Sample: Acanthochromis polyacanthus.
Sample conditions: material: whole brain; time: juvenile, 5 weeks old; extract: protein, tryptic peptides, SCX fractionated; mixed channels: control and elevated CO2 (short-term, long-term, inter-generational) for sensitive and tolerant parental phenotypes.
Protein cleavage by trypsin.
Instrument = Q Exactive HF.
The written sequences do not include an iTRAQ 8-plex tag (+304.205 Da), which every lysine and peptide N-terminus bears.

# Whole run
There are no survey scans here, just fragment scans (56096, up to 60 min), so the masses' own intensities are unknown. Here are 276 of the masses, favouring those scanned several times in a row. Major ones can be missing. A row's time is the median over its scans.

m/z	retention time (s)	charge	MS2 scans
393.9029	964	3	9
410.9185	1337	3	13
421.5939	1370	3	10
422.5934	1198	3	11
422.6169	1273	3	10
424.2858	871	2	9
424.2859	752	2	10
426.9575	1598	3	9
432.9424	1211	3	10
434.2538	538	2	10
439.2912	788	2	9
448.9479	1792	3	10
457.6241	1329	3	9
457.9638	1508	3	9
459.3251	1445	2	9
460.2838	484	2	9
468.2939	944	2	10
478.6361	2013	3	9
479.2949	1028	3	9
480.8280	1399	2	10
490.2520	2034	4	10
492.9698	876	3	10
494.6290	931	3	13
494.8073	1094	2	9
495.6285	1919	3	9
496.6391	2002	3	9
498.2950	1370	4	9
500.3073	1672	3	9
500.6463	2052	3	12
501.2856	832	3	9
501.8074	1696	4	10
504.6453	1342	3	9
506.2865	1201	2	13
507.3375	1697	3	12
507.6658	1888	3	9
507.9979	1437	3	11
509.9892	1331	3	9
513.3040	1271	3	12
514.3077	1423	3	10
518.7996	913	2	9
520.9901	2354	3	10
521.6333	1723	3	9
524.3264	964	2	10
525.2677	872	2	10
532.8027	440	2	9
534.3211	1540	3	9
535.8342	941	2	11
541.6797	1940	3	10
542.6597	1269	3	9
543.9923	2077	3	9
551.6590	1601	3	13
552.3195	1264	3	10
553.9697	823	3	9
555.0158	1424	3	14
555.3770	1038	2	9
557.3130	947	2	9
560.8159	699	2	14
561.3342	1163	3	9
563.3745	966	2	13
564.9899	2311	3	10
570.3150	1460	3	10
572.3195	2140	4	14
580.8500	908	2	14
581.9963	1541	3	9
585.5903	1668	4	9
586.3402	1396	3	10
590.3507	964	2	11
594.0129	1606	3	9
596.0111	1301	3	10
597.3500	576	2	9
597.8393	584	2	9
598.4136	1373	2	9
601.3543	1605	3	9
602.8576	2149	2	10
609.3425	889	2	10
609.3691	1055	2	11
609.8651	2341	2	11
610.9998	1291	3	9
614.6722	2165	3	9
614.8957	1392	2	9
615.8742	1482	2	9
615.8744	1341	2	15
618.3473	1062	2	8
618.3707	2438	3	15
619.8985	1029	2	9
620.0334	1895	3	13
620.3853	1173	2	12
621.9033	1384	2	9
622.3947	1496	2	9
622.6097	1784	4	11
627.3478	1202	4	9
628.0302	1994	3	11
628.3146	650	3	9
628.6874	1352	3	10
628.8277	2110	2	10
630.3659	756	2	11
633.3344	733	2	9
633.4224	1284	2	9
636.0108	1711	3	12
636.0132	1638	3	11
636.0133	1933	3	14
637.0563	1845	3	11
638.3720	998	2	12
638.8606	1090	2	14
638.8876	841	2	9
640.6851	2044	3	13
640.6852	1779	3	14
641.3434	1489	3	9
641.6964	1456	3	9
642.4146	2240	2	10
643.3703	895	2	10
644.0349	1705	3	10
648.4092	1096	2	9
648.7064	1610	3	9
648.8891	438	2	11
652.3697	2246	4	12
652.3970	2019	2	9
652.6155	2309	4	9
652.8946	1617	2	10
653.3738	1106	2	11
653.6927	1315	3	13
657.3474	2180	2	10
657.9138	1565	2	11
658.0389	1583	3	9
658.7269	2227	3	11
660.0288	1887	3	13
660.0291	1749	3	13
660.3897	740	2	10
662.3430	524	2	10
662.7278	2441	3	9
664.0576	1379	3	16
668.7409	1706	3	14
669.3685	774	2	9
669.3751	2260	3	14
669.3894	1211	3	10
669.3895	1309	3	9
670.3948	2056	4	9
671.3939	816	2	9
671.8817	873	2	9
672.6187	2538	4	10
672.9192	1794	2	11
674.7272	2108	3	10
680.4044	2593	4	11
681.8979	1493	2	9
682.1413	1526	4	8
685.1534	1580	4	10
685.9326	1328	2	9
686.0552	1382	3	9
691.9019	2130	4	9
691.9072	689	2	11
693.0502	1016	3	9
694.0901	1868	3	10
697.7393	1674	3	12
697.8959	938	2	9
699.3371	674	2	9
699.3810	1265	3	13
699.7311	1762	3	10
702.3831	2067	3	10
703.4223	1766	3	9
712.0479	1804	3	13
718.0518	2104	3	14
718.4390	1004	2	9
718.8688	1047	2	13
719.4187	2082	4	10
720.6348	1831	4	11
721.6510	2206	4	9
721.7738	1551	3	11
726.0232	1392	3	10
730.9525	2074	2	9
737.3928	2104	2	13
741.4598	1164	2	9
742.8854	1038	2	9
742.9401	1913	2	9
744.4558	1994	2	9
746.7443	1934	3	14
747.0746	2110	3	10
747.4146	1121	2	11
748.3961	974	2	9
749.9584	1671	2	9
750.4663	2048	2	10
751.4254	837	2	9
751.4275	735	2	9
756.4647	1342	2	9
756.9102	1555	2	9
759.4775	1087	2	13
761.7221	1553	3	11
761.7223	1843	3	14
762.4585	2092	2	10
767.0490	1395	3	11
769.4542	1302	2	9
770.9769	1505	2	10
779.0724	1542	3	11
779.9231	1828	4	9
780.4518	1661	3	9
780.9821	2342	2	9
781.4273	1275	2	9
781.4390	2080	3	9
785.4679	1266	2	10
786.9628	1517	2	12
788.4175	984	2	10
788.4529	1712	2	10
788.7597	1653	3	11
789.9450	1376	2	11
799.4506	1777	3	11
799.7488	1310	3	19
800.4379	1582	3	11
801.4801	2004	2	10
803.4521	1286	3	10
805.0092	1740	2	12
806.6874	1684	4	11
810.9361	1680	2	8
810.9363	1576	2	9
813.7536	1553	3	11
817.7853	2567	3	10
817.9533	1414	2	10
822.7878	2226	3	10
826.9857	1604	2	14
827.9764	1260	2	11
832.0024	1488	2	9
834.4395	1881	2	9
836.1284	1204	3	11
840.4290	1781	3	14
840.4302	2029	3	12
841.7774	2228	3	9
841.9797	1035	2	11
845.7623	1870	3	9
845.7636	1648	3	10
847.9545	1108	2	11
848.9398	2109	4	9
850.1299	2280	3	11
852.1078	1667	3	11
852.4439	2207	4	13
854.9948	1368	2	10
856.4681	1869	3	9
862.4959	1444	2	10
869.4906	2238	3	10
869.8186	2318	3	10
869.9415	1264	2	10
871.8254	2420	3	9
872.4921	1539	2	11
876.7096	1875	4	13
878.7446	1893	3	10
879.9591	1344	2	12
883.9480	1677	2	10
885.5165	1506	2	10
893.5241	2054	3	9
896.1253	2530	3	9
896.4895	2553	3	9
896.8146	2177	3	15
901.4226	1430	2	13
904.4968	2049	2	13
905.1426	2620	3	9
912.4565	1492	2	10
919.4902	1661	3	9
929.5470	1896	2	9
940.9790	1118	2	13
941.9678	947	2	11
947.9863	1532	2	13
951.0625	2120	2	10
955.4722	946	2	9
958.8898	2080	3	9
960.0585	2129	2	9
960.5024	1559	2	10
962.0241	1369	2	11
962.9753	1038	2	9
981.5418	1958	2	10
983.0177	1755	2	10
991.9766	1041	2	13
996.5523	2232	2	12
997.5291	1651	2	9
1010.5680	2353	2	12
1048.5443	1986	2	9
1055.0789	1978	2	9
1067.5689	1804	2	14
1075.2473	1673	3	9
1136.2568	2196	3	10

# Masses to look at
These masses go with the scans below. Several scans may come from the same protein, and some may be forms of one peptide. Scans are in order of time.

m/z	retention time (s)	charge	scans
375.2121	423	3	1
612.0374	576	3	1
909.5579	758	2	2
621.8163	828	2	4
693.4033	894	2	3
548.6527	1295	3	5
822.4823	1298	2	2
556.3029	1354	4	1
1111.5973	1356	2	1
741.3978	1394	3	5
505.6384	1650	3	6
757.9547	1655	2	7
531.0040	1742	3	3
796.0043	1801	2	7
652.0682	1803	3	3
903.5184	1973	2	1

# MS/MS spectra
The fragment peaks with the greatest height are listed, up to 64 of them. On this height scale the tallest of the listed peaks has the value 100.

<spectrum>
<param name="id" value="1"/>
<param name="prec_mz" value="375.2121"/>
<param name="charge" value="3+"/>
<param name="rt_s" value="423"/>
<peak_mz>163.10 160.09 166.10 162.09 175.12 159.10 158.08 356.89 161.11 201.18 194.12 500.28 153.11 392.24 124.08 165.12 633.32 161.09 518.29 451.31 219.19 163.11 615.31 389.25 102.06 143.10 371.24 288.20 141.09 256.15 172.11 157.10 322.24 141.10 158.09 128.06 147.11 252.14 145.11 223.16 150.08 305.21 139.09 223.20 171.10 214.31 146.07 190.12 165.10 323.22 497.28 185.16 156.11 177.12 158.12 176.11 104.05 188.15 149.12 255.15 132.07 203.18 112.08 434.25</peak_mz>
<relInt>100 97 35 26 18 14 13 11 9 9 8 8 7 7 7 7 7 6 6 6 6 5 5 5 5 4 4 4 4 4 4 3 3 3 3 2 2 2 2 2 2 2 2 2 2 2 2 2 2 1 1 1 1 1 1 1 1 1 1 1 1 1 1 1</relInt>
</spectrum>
Peptide call: SVDETLR [high]
From: Peroxiredoxin-1 (A0A3Q1GHX9)
Explained peaks:
ion	m/z
imm(E)	102.06
y1-NH3	158.09
y1	175.12
y2	288.20
y3-H2O	371.24
y3	389.25
b1	392.24
y4-H2O	500.28
y4	518.29
y5-H2O	615.31
y5	633.32

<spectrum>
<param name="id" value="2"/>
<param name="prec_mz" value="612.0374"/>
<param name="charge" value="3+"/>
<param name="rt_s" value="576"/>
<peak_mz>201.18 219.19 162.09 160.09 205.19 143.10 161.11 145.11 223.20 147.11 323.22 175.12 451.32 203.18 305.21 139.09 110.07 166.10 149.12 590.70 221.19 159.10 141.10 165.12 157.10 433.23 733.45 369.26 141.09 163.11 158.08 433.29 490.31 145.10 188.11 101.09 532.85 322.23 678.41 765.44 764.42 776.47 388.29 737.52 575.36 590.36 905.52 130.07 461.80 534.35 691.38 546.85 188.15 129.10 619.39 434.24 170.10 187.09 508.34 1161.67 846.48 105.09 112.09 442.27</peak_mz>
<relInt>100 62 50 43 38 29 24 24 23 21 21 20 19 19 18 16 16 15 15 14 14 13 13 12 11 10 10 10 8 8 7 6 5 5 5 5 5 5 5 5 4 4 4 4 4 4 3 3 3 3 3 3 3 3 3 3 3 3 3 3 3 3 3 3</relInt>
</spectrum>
Peptide call: KQGGLGSM(+15.99)K [high]
From: Peroxiredoxin-1 (A0A3Q1GHX9)
Explained peaks:
ion	m/z
intact tag	305.21
b1++	369.26
b2++	433.29
y1	451.32
b3++	461.80
b4++	490.31
b5++	546.85
b6++	575.36
parent-CH4SO+++	590.70
y4-CH4SO	678.41
b1	737.52

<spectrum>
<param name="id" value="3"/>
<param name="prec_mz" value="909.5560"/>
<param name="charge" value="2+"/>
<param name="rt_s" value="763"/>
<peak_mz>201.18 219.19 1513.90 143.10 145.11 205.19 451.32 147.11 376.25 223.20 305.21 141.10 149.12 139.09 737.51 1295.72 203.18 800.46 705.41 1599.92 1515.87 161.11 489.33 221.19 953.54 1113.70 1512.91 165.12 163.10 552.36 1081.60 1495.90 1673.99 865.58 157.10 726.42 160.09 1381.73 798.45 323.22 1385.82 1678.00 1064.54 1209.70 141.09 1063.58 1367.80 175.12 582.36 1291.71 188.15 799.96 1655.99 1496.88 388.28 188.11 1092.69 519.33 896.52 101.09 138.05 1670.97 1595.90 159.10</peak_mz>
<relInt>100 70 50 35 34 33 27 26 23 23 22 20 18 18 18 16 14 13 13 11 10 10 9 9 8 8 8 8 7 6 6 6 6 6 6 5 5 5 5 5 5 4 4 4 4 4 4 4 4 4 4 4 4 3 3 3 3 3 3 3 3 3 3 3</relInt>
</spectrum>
Peptide call: KQGGLGSMK [high]
From: Peroxiredoxin-1 (A0A3Q1GHX9)
Explained peaks:
ion	m/z
y1	451.32
y2	582.36
y4	726.42
b1	737.51
b2	865.58
y6	896.52
y7	953.54
y8-H2O	1063.58
y8	1081.60
b5	1092.69
b8	1367.80

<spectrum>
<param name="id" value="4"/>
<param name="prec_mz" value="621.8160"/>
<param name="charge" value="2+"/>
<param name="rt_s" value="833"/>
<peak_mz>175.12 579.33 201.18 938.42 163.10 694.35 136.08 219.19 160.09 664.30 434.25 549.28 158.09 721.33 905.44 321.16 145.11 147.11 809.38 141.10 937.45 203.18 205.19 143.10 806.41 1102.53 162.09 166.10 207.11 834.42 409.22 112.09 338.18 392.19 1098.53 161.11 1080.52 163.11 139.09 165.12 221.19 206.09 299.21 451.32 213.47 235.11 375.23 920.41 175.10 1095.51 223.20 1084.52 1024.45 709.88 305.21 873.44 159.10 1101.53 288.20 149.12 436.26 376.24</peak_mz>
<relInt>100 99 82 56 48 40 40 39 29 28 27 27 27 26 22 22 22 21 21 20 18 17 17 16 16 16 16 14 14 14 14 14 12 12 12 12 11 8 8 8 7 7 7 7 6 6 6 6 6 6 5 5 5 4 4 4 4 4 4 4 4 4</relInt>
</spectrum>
Peptide call: EDDGIAYR [very high]
From: Peroxiredoxin-1 (A0A3Q1GHX9)
Explained peaks:
ion	m/z
imm(R-NH3)	112.09
imm(Y)	136.08
y1-NH3	158.09
y1	175.12
AY-CO internal	207.11
AY internal	235.11
y2-NH3	321.16
y2	338.18
y3-NH3	392.19
y3	409.22
b1	434.25
b2	549.28
y5	579.33
b3	664.30
y6	694.35
b4	721.33
a5	806.41
y7	809.38
b5	834.42
b6	905.44

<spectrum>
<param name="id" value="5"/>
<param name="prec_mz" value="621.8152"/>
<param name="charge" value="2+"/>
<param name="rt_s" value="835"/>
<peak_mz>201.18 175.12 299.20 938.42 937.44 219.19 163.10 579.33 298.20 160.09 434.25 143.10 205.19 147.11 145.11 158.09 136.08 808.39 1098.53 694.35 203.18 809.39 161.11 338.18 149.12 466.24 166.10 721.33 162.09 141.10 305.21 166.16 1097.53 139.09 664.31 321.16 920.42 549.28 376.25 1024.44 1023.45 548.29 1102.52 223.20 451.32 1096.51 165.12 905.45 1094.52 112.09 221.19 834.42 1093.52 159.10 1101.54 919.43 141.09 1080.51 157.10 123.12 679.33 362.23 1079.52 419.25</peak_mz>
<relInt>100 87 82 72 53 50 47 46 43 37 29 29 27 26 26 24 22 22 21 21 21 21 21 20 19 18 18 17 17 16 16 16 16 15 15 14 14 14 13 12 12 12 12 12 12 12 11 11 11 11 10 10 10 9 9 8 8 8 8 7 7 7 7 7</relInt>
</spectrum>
Same precursor as scan 4 and at about the same time. Shared peaks include that scan's b4, b5, b6, y1, y2, y5, y6 and y7.
Peptide call: EDDGIAYR [very high]
From: Peroxiredoxin-1 (A0A3Q1GHX9)
Explained peaks:
ion	m/z
imm(R-NH3)	112.09
imm(Y)	136.08
y1-NH3	158.09
y1	175.12
intact tag	305.21
y2-NH3	321.16
y2	338.18
b1	434.25
b2	549.28
y5	579.33
b3	664.31
y6	694.35
b4	721.33
y7	809.39
b5	834.42
b6	905.45

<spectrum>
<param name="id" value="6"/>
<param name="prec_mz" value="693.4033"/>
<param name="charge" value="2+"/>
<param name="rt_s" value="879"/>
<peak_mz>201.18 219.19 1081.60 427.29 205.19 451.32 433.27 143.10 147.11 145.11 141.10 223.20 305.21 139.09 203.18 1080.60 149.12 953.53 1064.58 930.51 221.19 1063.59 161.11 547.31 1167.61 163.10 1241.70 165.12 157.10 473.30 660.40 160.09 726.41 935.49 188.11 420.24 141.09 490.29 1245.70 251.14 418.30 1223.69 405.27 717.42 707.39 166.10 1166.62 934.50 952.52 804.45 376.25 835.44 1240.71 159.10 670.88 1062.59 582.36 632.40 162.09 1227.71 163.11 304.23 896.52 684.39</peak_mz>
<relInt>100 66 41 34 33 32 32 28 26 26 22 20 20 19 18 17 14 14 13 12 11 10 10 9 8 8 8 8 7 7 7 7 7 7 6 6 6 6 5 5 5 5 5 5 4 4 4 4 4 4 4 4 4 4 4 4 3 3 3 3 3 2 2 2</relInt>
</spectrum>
Against scan 3, this peptide measures about 432.31 Da lighter. Recurring here: scan 3's y1, y2, y4, y6 and y7. Shifted by that mass: scan 3's b2 to 433.27 (b1 here), b5 to 660.40 (b4 here), b8 to 935.49 (b7 here).
Peptide call: QGGLGSMK [very high]
From: Peroxiredoxin-1 (A0A3Q1GHX9)
Explained peaks:
ion	m/z
intact tag	305.21
a1	405.27
b1	433.27
y1	451.32
b2	490.29
b3	547.31
y2	582.36
a4	632.40
b4	660.40
parent-H2O++	684.39
b5	717.42
y4	726.41
b6	804.45
y6	896.52
b7	935.49
y7	953.53

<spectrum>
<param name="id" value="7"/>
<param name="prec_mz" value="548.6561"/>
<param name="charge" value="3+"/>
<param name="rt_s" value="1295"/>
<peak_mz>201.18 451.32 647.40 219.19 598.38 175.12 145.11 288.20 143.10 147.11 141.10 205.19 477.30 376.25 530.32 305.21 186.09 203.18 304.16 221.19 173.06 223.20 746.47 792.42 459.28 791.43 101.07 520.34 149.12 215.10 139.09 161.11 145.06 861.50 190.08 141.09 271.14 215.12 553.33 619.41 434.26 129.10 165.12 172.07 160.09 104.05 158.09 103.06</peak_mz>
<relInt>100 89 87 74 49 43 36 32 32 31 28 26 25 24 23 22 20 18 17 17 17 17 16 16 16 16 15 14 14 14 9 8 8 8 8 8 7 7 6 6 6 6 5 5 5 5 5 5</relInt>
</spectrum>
Peptide call: ATAVVDGQFK [very high]
From: Peroxiredoxin-1 (A0A3Q1GHX9)
Explained peaks:
ion	m/z
imm(Q)	101.07
intact tag	305.21
b1	376.25
y1	451.32
b2-H2O	459.28
b2	477.30
a3	520.34
b3-H2O	530.32
y2	598.38
a4	619.41
b4	647.40
b5	746.47
b6	861.50

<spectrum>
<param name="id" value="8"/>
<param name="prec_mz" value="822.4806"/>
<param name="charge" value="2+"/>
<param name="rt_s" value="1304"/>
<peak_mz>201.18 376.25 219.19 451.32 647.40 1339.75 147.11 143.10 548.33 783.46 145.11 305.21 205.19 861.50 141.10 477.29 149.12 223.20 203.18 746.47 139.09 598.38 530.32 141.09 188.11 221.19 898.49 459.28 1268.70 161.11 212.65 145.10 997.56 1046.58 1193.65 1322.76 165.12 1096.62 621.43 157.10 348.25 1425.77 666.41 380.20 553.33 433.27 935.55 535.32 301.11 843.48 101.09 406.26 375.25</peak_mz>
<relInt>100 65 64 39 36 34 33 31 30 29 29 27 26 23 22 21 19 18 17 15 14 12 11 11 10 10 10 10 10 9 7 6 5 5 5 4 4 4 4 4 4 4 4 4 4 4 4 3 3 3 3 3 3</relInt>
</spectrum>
Same neutral mass as scan 7, at another charge and at about the same time. The peaks in common include scan 7's b1, b2, b4, b5, b6, y1 and y2.
Peptide call: ATAVVDGQFK [very high]
From: Peroxiredoxin-1 (A0A3Q1GHX9)
Explained peaks:
ion	m/z
DGQ internal	301.11
intact tag	305.21
a1	348.25
b1	376.25
y1	451.32
b2-H2O	459.28
b2	477.29
b3-H2O	530.32
b3	548.33
y2	598.38
b4	647.40
b5	746.47
y4	783.46
b6-H2O	843.48
b6	861.50
y5	898.49
y6	997.56
b8	1046.58
y7	1096.62
b9	1193.65
y9	1268.70

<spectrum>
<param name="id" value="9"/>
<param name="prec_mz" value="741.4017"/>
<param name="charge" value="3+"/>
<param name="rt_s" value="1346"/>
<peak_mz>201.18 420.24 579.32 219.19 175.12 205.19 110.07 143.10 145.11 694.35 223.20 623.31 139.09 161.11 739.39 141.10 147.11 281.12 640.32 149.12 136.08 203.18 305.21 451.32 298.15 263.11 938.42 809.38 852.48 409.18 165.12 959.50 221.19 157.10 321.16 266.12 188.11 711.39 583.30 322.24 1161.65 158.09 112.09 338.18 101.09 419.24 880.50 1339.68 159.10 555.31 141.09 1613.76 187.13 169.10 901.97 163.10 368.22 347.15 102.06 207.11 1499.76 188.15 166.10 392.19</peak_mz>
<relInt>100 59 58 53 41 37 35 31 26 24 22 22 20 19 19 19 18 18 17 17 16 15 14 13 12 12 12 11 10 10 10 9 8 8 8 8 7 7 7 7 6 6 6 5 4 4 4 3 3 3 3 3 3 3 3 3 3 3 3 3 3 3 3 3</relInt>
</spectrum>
Relative to scan 4, this peptide measures about 979.57 Da heavier. Shared peaks include that scan's y1, y2, y5, y6 and y7.
Peptide call: DYGVLKEDDGIAYR [very high]
From: Peroxiredoxin-1 (A0A3Q1GHX9)
Explained peaks:
ion	m/z
imm(E)	102.06
imm(R-NH3)	112.09
imm(Y)	136.08
y1-NH3	158.09
y1	175.12
intact tag	305.21
y2-NH3	321.16
y2	338.18
y3-NH3	392.19
b1	420.24
a2	555.31
y5	579.32
b2	583.30
b3	640.32
y6	694.35
a4	711.39
b4	739.39
y7	809.38
b5	852.48
y13++	901.97
y8	938.42

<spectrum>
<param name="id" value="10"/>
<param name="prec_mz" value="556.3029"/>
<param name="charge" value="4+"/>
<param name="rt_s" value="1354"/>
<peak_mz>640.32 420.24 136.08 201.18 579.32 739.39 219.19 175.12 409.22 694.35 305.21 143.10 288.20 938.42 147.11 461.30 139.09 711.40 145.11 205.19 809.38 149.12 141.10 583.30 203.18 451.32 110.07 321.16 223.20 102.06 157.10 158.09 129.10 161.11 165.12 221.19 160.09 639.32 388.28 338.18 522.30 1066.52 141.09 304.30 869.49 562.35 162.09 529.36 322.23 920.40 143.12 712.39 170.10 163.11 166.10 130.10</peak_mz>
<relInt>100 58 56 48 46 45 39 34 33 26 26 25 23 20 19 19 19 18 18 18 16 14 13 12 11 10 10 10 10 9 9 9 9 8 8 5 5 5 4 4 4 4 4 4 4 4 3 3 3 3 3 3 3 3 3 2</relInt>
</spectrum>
Same neutral mass as scan 9, at another charge and at about the same time. Recurring here: that scan's b3, b4, y1, y2, y5, y6, y7 and y8.
Peptide call: DYGVLKEDDGIAYR [very high]
From: Peroxiredoxin-1 (A0A3Q1GHX9)
Explained peaks:
ion	m/z
imm(E)	102.06
GV-CO internal	129.10
imm(Y)	136.08
GV internal	157.10
y1-NH3	158.09
y1	175.12
intact tag	305.21
y2-NH3	321.16
y2	338.18
y3	409.22
b1	420.24
y4	522.30
KE internal	562.35
y5	579.32
b2	583.30
b3	640.32
y6	694.35
a4	711.40
b4	739.39
y7	809.38
y8-H2O	920.40
y8	938.42

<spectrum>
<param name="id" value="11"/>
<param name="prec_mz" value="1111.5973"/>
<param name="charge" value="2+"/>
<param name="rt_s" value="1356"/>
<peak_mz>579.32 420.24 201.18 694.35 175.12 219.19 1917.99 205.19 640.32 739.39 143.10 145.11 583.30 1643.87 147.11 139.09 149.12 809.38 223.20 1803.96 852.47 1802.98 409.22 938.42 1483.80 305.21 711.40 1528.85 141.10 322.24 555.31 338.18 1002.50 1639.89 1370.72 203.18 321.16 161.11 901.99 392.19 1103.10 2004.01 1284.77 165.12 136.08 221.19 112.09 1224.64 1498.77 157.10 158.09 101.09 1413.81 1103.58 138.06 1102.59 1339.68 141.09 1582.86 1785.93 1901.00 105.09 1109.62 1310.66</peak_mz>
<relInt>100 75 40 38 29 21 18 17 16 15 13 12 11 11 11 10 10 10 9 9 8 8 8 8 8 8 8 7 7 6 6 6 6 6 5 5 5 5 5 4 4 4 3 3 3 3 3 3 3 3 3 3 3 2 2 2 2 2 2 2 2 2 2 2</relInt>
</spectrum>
The same neutral mass as scan 10, at another charge and at about the same time. Shared peaks include scan 10's b4, y1, y2, y3, y5, y6, y7 and y8.
Peptide call: DYGVLKEDDGIAYR [very high]
From: Peroxiredoxin-1 (A0A3Q1GHX9)
Explained peaks:
ion	m/z
imm(R-NH3)	112.09
imm(Y)	136.08
GV internal	157.10
y1-NH3	158.09
y1	175.12
intact tag	305.21
y2-NH3	321.16
y2	338.18
y3-NH3	392.19
y3	409.22
b1	420.24
a2	555.31
y5	579.32
b2	583.30
b3	640.32
y6	694.35
a4	711.40
b4	739.39
y7	809.38
b5	852.47
y13++	901.99
y8	938.42
parent-H2O++	1102.59
parent-H2O++ 13C	1103.10
b6	1284.77
y9	1370.72
b7	1413.81
y10	1483.80
b8	1528.85
y11	1582.86
y12	1639.89
b9	1643.87
y13-NH3	1785.93

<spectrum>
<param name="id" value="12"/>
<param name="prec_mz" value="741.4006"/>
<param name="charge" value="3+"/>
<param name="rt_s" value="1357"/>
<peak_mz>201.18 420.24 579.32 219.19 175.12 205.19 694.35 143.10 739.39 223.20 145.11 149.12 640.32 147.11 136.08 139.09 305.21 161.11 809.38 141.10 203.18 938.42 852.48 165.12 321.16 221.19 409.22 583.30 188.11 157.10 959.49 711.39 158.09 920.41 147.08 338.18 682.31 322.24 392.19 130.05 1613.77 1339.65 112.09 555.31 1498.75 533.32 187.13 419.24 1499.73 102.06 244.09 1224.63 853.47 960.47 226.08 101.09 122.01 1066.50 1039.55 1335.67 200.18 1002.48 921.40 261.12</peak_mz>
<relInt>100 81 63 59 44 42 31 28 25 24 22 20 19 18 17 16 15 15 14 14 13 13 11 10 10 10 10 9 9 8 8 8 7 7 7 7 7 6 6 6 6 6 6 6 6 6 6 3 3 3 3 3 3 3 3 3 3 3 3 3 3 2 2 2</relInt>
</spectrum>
Same neutral mass as scan 11, in a different charge state and at about the same time. Shared peaks include scan 11's b5, y1, y2, y3, y5, y6, y7 and y8.
Peptide call: DYGVLKEDDGIAYR [very high]
From: Peroxiredoxin-1 (A0A3Q1GHX9)
Explained peaks:
ion	m/z
imm(E)	102.06
imm(R-NH3)	112.09
imm(Y)	136.08
GV internal	157.10
y1-NH3	158.09
y1	175.12
intact tag	305.21
y2-NH3	321.16
y2	338.18
y3-NH3	392.19
y3	409.22
b1	420.24
a2	555.31
y5	579.32
b2	583.30
b3	640.32
y6	694.35
a4	711.39
b4	739.39
y7	809.38
b5	852.48
y8-H2O	920.41
y8-NH3	921.40
y8	938.42

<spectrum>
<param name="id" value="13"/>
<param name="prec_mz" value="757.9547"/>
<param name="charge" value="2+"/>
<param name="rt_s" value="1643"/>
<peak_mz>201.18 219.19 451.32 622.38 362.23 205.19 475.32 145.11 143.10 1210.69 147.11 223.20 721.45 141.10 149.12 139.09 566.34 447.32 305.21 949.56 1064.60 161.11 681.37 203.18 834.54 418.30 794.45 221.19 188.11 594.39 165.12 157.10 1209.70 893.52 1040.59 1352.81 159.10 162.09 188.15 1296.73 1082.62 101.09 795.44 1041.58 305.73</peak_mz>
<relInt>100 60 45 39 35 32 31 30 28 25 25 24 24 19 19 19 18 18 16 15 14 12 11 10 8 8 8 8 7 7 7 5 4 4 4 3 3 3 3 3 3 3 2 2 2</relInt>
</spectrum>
Peptide call: GLFVIDDK [very high]
From: Peroxiredoxin-1 (A0A3Q1GHX9)
Explained peaks:
ion	m/z
intact tag	305.21
b1	362.23
a2	447.32
y1	451.32
b2	475.32
y2	566.34
a3	594.39
b3	622.38
y3	681.37
b4	721.45
y4	794.45
b5	834.54
y5	893.52
b6	949.56
y6	1040.59
b7	1064.60

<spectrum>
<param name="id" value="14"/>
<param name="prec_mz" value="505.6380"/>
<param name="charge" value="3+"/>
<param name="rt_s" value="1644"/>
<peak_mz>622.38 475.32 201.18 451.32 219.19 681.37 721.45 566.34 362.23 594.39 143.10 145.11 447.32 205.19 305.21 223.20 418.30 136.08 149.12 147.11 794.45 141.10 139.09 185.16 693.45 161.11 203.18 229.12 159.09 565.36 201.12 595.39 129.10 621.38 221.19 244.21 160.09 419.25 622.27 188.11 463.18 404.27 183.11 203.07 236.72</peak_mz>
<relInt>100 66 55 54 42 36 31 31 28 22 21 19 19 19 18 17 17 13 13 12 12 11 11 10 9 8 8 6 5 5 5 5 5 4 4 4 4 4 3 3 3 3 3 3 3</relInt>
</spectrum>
Same neutral mass as scan 13, at another charge and at about the same time. Shared peaks include that scan's b1, b2, b3, b4, y1, y2, y3 and y4.
Peptide call: GLFVIDDK [very high]
From: Peroxiredoxin-1 (A0A3Q1GHX9)
Explained peaks:
ion	m/z
ID-CO internal	201.12
ID internal	229.12
intact tag	305.21
b1	362.23
a2	447.32
y1	451.32
b2	475.32
y2	566.34
a3	594.39
b3	622.38
y3	681.37
a4	693.45
b4	721.45
y4	794.45

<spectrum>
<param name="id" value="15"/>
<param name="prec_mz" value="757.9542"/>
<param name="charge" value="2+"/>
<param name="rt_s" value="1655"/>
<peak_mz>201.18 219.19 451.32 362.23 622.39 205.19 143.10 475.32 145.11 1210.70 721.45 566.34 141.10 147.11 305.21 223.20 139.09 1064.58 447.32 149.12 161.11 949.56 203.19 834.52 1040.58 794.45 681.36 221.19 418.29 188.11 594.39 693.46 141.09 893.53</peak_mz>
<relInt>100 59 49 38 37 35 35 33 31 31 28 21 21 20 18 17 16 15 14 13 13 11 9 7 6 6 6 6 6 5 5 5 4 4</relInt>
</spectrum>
Same precursor as scan 13 and at about the same time. Recurring here: that scan's b6, b7, y1, y2, y3, y4, y5 and y6.
Peptide call: GLFVIDDK [very high]
From: Peroxiredoxin-1 (A0A3Q1GHX9)
Explained peaks:
ion	m/z
intact tag	305.21
b1	362.23
a2	447.32
y1	451.32
b2	475.32
y2	566.34
a3	594.39
b3	622.39
y3	681.36
a4	693.46
b4	721.45
y4	794.45
b5	834.52
y5	893.53
b6	949.56
y6	1040.58
b7	1064.58

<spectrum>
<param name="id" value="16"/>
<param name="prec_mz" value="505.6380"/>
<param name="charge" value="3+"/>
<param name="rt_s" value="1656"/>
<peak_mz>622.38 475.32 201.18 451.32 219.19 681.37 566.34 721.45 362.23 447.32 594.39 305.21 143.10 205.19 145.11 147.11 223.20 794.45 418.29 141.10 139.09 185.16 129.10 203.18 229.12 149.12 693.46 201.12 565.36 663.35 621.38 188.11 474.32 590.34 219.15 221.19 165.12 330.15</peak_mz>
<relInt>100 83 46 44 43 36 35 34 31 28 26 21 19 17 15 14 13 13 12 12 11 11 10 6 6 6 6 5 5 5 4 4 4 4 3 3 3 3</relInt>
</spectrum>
Same precursor as scan 14 and at about the same time. Recurring here: that scan's b1, b2, b3, b4, y1, y2, y3 and y4.
Peptide call: GLFVIDDK [very high]
From: Peroxiredoxin-1 (A0A3Q1GHX9)
Explained peaks:
ion	m/z
ID-CO internal	201.12
ID internal	229.12
intact tag	305.21
b1	362.23
a2	447.32
y1	451.32
b2	475.32
y2	566.34
a3	594.39
b3	622.38
y3-H2O	663.35
y3	681.37
a4	693.46
b4	721.45
y4	794.45

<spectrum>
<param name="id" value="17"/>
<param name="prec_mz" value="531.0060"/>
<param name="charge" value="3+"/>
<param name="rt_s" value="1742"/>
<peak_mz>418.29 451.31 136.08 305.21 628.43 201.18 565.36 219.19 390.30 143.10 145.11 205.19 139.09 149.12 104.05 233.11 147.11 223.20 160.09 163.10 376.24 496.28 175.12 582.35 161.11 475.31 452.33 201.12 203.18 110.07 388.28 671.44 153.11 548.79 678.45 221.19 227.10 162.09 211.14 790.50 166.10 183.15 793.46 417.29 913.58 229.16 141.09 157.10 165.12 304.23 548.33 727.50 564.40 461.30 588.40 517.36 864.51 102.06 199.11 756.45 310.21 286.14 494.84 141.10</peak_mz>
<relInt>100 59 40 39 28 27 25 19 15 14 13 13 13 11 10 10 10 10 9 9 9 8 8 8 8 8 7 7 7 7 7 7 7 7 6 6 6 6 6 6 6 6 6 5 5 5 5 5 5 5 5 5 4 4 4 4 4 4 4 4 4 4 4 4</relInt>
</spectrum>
Peptide call: IPLVADLNK [very high]
From: Peroxiredoxin-1 (A0A3Q1GHX9)
Explained peaks:
ion	m/z
VAD internal	286.14
intact tag	305.21
PLV internal	310.21
a1	390.30
b1	418.29
y1	451.31
PLVAD internal	496.28
y2-NH3	548.33
y2	565.36
b3	628.43
y3	678.45
b4	727.50
y4	793.46
y5	864.51
b6	913.58

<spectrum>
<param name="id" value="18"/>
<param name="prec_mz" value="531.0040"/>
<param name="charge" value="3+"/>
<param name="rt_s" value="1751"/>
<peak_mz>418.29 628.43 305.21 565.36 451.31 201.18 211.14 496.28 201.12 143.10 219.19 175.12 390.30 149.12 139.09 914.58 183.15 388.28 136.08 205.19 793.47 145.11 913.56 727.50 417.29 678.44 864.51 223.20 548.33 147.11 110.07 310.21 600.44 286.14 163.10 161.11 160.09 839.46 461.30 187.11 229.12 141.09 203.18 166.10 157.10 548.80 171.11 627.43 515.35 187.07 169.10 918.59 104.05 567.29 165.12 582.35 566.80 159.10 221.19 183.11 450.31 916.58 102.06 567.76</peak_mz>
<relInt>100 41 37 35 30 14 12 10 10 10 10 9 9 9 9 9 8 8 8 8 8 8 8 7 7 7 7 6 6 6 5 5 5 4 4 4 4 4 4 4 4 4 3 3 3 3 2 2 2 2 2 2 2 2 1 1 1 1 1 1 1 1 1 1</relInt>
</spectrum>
The same precursor as scan 17 and at about the same time. Shared peaks include that scan's b3, b4, b6, y1, y2, y3, y4 and y5.
Peptide call: IPLVADLNK [very high]
From: Peroxiredoxin-1 (A0A3Q1GHX9)
Explained peaks:
ion	m/z
VA internal	171.11
PL-CO internal	183.15
AD internal	187.07
DL-CO internal	201.12
PL internal	211.14
DL internal	229.12
VAD internal	286.14
intact tag	305.21
PLV internal	310.21
a1	390.30
b1	418.29
y1	451.31
PLVAD internal	496.28
b2	515.35
y2-NH3	548.33
y2	565.36
a3	600.44
b3	628.43
y3	678.44
b4	727.50
y4	793.47
y5	864.51
b6	913.56

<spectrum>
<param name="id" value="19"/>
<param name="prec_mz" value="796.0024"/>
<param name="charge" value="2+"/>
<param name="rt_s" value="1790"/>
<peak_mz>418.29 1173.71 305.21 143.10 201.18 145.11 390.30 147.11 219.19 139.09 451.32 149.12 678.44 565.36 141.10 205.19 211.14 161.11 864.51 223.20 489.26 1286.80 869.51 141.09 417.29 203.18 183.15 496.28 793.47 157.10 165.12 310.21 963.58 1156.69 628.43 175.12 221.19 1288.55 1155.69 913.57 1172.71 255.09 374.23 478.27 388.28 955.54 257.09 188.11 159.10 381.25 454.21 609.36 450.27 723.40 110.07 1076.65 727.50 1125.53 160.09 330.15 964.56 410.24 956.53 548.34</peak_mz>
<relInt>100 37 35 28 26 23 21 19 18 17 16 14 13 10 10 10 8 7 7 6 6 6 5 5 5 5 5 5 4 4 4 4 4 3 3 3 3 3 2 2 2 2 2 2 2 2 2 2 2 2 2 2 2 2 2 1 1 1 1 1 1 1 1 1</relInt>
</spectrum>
The same neutral mass as scan 18, in a different charge state. Shared peaks include scan 18's b3, b4, b6, y1, y2, y3, y4 and y5.
Peptide call: IPLVADLNK [very high]
From: Peroxiredoxin-1 (A0A3Q1GHX9)
Explained peaks:
ion	m/z
PL-CO internal	183.15
PL internal	211.14
intact tag	305.21
PLV internal	310.21
PLVA internal	381.25
a1	390.30
b1	418.29
y1	451.32
PLVAD internal	496.28
y2	565.36
PLVADL internal	609.36
b3	628.43
y3	678.44
b4	727.50
y4	793.47
y5	864.51
b6	913.57
y6	963.58
y7	1076.65
y8-H2O	1155.69
y8-NH3	1156.69
y8	1173.71

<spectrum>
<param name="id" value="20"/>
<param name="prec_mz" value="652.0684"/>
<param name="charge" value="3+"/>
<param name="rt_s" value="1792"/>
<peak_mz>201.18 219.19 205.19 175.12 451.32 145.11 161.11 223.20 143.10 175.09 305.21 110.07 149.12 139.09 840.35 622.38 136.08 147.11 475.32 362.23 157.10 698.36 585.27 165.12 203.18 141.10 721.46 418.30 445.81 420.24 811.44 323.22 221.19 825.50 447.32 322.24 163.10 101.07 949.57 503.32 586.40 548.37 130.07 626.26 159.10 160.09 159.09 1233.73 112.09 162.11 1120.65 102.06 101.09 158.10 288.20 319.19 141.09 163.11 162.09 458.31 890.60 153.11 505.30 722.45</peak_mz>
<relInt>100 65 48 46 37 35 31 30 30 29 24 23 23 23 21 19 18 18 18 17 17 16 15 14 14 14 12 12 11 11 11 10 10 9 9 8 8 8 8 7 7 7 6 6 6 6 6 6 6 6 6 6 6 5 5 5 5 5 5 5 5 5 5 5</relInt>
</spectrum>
Relative to scan 13, the neutral mass is about 439.29 Da heavier. Shared peaks include scan 13's b1, b2, b3, b4 and b6. Moved by the same mass: scan 13's y1 to 890.60 (y5 here), y3 to 1120.65 (y7 here), y4 to 1233.73 (y8 here).
Peptide call: GLFVIDDKGILR [very high]
From: Peroxiredoxin-1 (A0A3Q1GHX9)
Explained peaks:
ion	m/z
imm(R-NH3)	112.09
y1	175.12
y2	288.20
intact tag	305.21
b1	362.23
y5++	445.81
a2	447.32
y4	458.31
b2	475.32
y6++	503.32
b3	622.38
b4	721.46
b10-NH3++	825.50
y5	890.60
b6	949.57
y7	1120.65
y8	1233.73

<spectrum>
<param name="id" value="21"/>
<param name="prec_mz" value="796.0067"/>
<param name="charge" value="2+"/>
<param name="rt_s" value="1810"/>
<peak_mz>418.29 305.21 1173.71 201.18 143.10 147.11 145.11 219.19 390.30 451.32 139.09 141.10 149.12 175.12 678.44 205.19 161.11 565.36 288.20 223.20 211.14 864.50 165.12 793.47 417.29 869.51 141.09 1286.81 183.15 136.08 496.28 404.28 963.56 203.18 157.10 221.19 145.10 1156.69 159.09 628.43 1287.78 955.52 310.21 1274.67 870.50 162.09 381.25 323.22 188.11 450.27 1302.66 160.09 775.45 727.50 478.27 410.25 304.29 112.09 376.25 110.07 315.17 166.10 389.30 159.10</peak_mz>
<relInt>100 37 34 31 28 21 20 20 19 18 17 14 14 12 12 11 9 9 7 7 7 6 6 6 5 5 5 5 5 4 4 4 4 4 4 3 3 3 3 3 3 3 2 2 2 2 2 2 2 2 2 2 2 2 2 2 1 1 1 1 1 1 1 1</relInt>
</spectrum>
Same neutral mass as scan 17, at another charge. The peaks in common include that scan's b1, b3, b4, y1, y2, y3, y4 and y5.
Peptide call: IPLVADLNK [very high]
From: Peroxiredoxin-1 (A0A3Q1GHX9)
Explained peaks:
ion	m/z
intact tag	305.21
PLV internal	310.21
PLVA internal	381.25
a1	390.30
b1	418.29
y1	451.32
PLVAD internal	496.28
y2	565.36
b3	628.43
y3	678.44
b4	727.50
y4-H2O	775.45
y4	793.47
y5	864.50
y6	963.56
y8-NH3	1156.69
y8	1173.71

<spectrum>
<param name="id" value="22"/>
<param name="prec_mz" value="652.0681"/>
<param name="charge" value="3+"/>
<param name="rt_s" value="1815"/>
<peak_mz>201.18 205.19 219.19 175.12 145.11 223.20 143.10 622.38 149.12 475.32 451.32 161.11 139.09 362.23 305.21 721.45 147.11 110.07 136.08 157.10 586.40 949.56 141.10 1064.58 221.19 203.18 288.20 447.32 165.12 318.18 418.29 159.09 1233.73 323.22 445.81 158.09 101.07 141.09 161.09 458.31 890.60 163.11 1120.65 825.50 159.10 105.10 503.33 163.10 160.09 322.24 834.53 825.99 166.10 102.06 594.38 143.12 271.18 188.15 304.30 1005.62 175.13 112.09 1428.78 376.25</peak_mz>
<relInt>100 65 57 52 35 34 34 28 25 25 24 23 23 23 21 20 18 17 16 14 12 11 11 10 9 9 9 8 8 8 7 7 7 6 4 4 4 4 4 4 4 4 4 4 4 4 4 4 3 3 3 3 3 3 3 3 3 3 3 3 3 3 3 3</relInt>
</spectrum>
Same precursor as scan 20 and at about the same time. Shared peaks include that scan's y1, y2, y4, y5, y5++, y6++, y7 and y8.
Peptide call: GLFVIDDKGILR [very high]
From: Peroxiredoxin-1 (A0A3Q1GHX9)
Explained peaks:
ion	m/z
imm(R-NH3)	112.09
y1-NH3	158.09
y1	175.12
y2-NH3	271.18
y2	288.20
intact tag	305.21
b1	362.23
y5++	445.81
a2	447.32
y4	458.31
b2	475.32
y6++	503.33
a3	594.38
b3	622.38
b4	721.45
b5	834.53
y5	890.60
b6	949.56
b7	1064.58
y7	1120.65
y8	1233.73

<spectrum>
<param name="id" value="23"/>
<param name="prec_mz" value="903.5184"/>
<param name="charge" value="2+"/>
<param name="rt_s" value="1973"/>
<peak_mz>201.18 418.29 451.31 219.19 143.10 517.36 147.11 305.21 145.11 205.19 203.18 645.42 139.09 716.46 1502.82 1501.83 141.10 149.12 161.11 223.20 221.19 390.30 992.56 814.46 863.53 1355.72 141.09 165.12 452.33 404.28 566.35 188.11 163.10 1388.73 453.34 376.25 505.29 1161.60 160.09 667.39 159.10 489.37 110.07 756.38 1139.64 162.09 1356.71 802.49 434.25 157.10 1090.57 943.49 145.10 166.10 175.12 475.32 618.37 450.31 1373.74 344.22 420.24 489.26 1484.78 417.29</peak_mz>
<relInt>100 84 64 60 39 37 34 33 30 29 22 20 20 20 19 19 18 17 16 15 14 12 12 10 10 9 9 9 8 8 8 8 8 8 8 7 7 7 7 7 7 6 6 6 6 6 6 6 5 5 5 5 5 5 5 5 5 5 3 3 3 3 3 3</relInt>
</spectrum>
Peptide call: LVQAFQ(+0.98)FTDK [very high]
From: Peroxiredoxin-1 (A0A3Q1GHX9)
Explained peaks:
ion	m/z
intact tag	305.21
a1	390.30
b1	418.29
y1	451.31
a2	489.37
b2	517.36
y2	566.35
b3	645.42
y3	667.39
b4	716.46
y4	814.46
b5	863.53
y5	943.49
b6	992.56
y6	1090.57
b7	1139.64
y7	1161.60
b9	1355.72
y9	1388.73

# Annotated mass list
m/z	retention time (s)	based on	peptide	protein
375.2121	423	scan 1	SVDETLR	Peroxiredoxin-1 (A0A3Q1GHX9)
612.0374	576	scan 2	KQGGLGSM(+15.99)K	Peroxiredoxin-1 (A0A3Q1GHX9)
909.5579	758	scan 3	KQGGLGSMK	Peroxiredoxin-1 (A0A3Q1GHX9)
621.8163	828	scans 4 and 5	EDDGIAYR	Peroxiredoxin-1 (A0A3Q1GHX9)
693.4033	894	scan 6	QGGLGSMK	Peroxiredoxin-1 (A0A3Q1GHX9)
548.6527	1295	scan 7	ATAVVDGQFK	Peroxiredoxin-1 (A0A3Q1GHX9)
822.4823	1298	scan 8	ATAVVDGQFK	Peroxiredoxin-1 (A0A3Q1GHX9)
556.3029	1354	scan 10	DYGVLKEDDGIAYR	Peroxiredoxin-1 (A0A3Q1GHX9)
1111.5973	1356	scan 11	DYGVLKEDDGIAYR	Peroxiredoxin-1 (A0A3Q1GHX9)
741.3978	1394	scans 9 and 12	DYGVLKEDDGIAYR	Peroxiredoxin-1 (A0A3Q1GHX9)
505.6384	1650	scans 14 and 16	GLFVIDDK	Peroxiredoxin-1 (A0A3Q1GHX9)
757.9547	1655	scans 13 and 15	GLFVIDDK	Peroxiredoxin-1 (A0A3Q1GHX9)
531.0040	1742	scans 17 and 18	IPLVADLNK	Peroxiredoxin-1 (A0A3Q1GHX9)
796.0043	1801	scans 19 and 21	IPLVADLNK	Peroxiredoxin-1 (A0A3Q1GHX9)
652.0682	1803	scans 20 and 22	GLFVIDDKGILR	Peroxiredoxin-1 (A0A3Q1GHX9)
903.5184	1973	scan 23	LVQAFQ(+0.98)FTDK	Peroxiredoxin-1 (A0A3Q1GHX9)

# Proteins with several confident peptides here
- Scans 1, 2, 3, 4, 5, 6, 7, 8, 9, 10, 11, 12, 13, 14, 15, 16, 17, 18, 19, 20, 21, 22 and 23: 10 peptides of Peroxiredoxin-1 (A0A3Q1GHX9). These scans cover residues 17-26, 92-109, 114-139 and 151-167 of its 197 residues.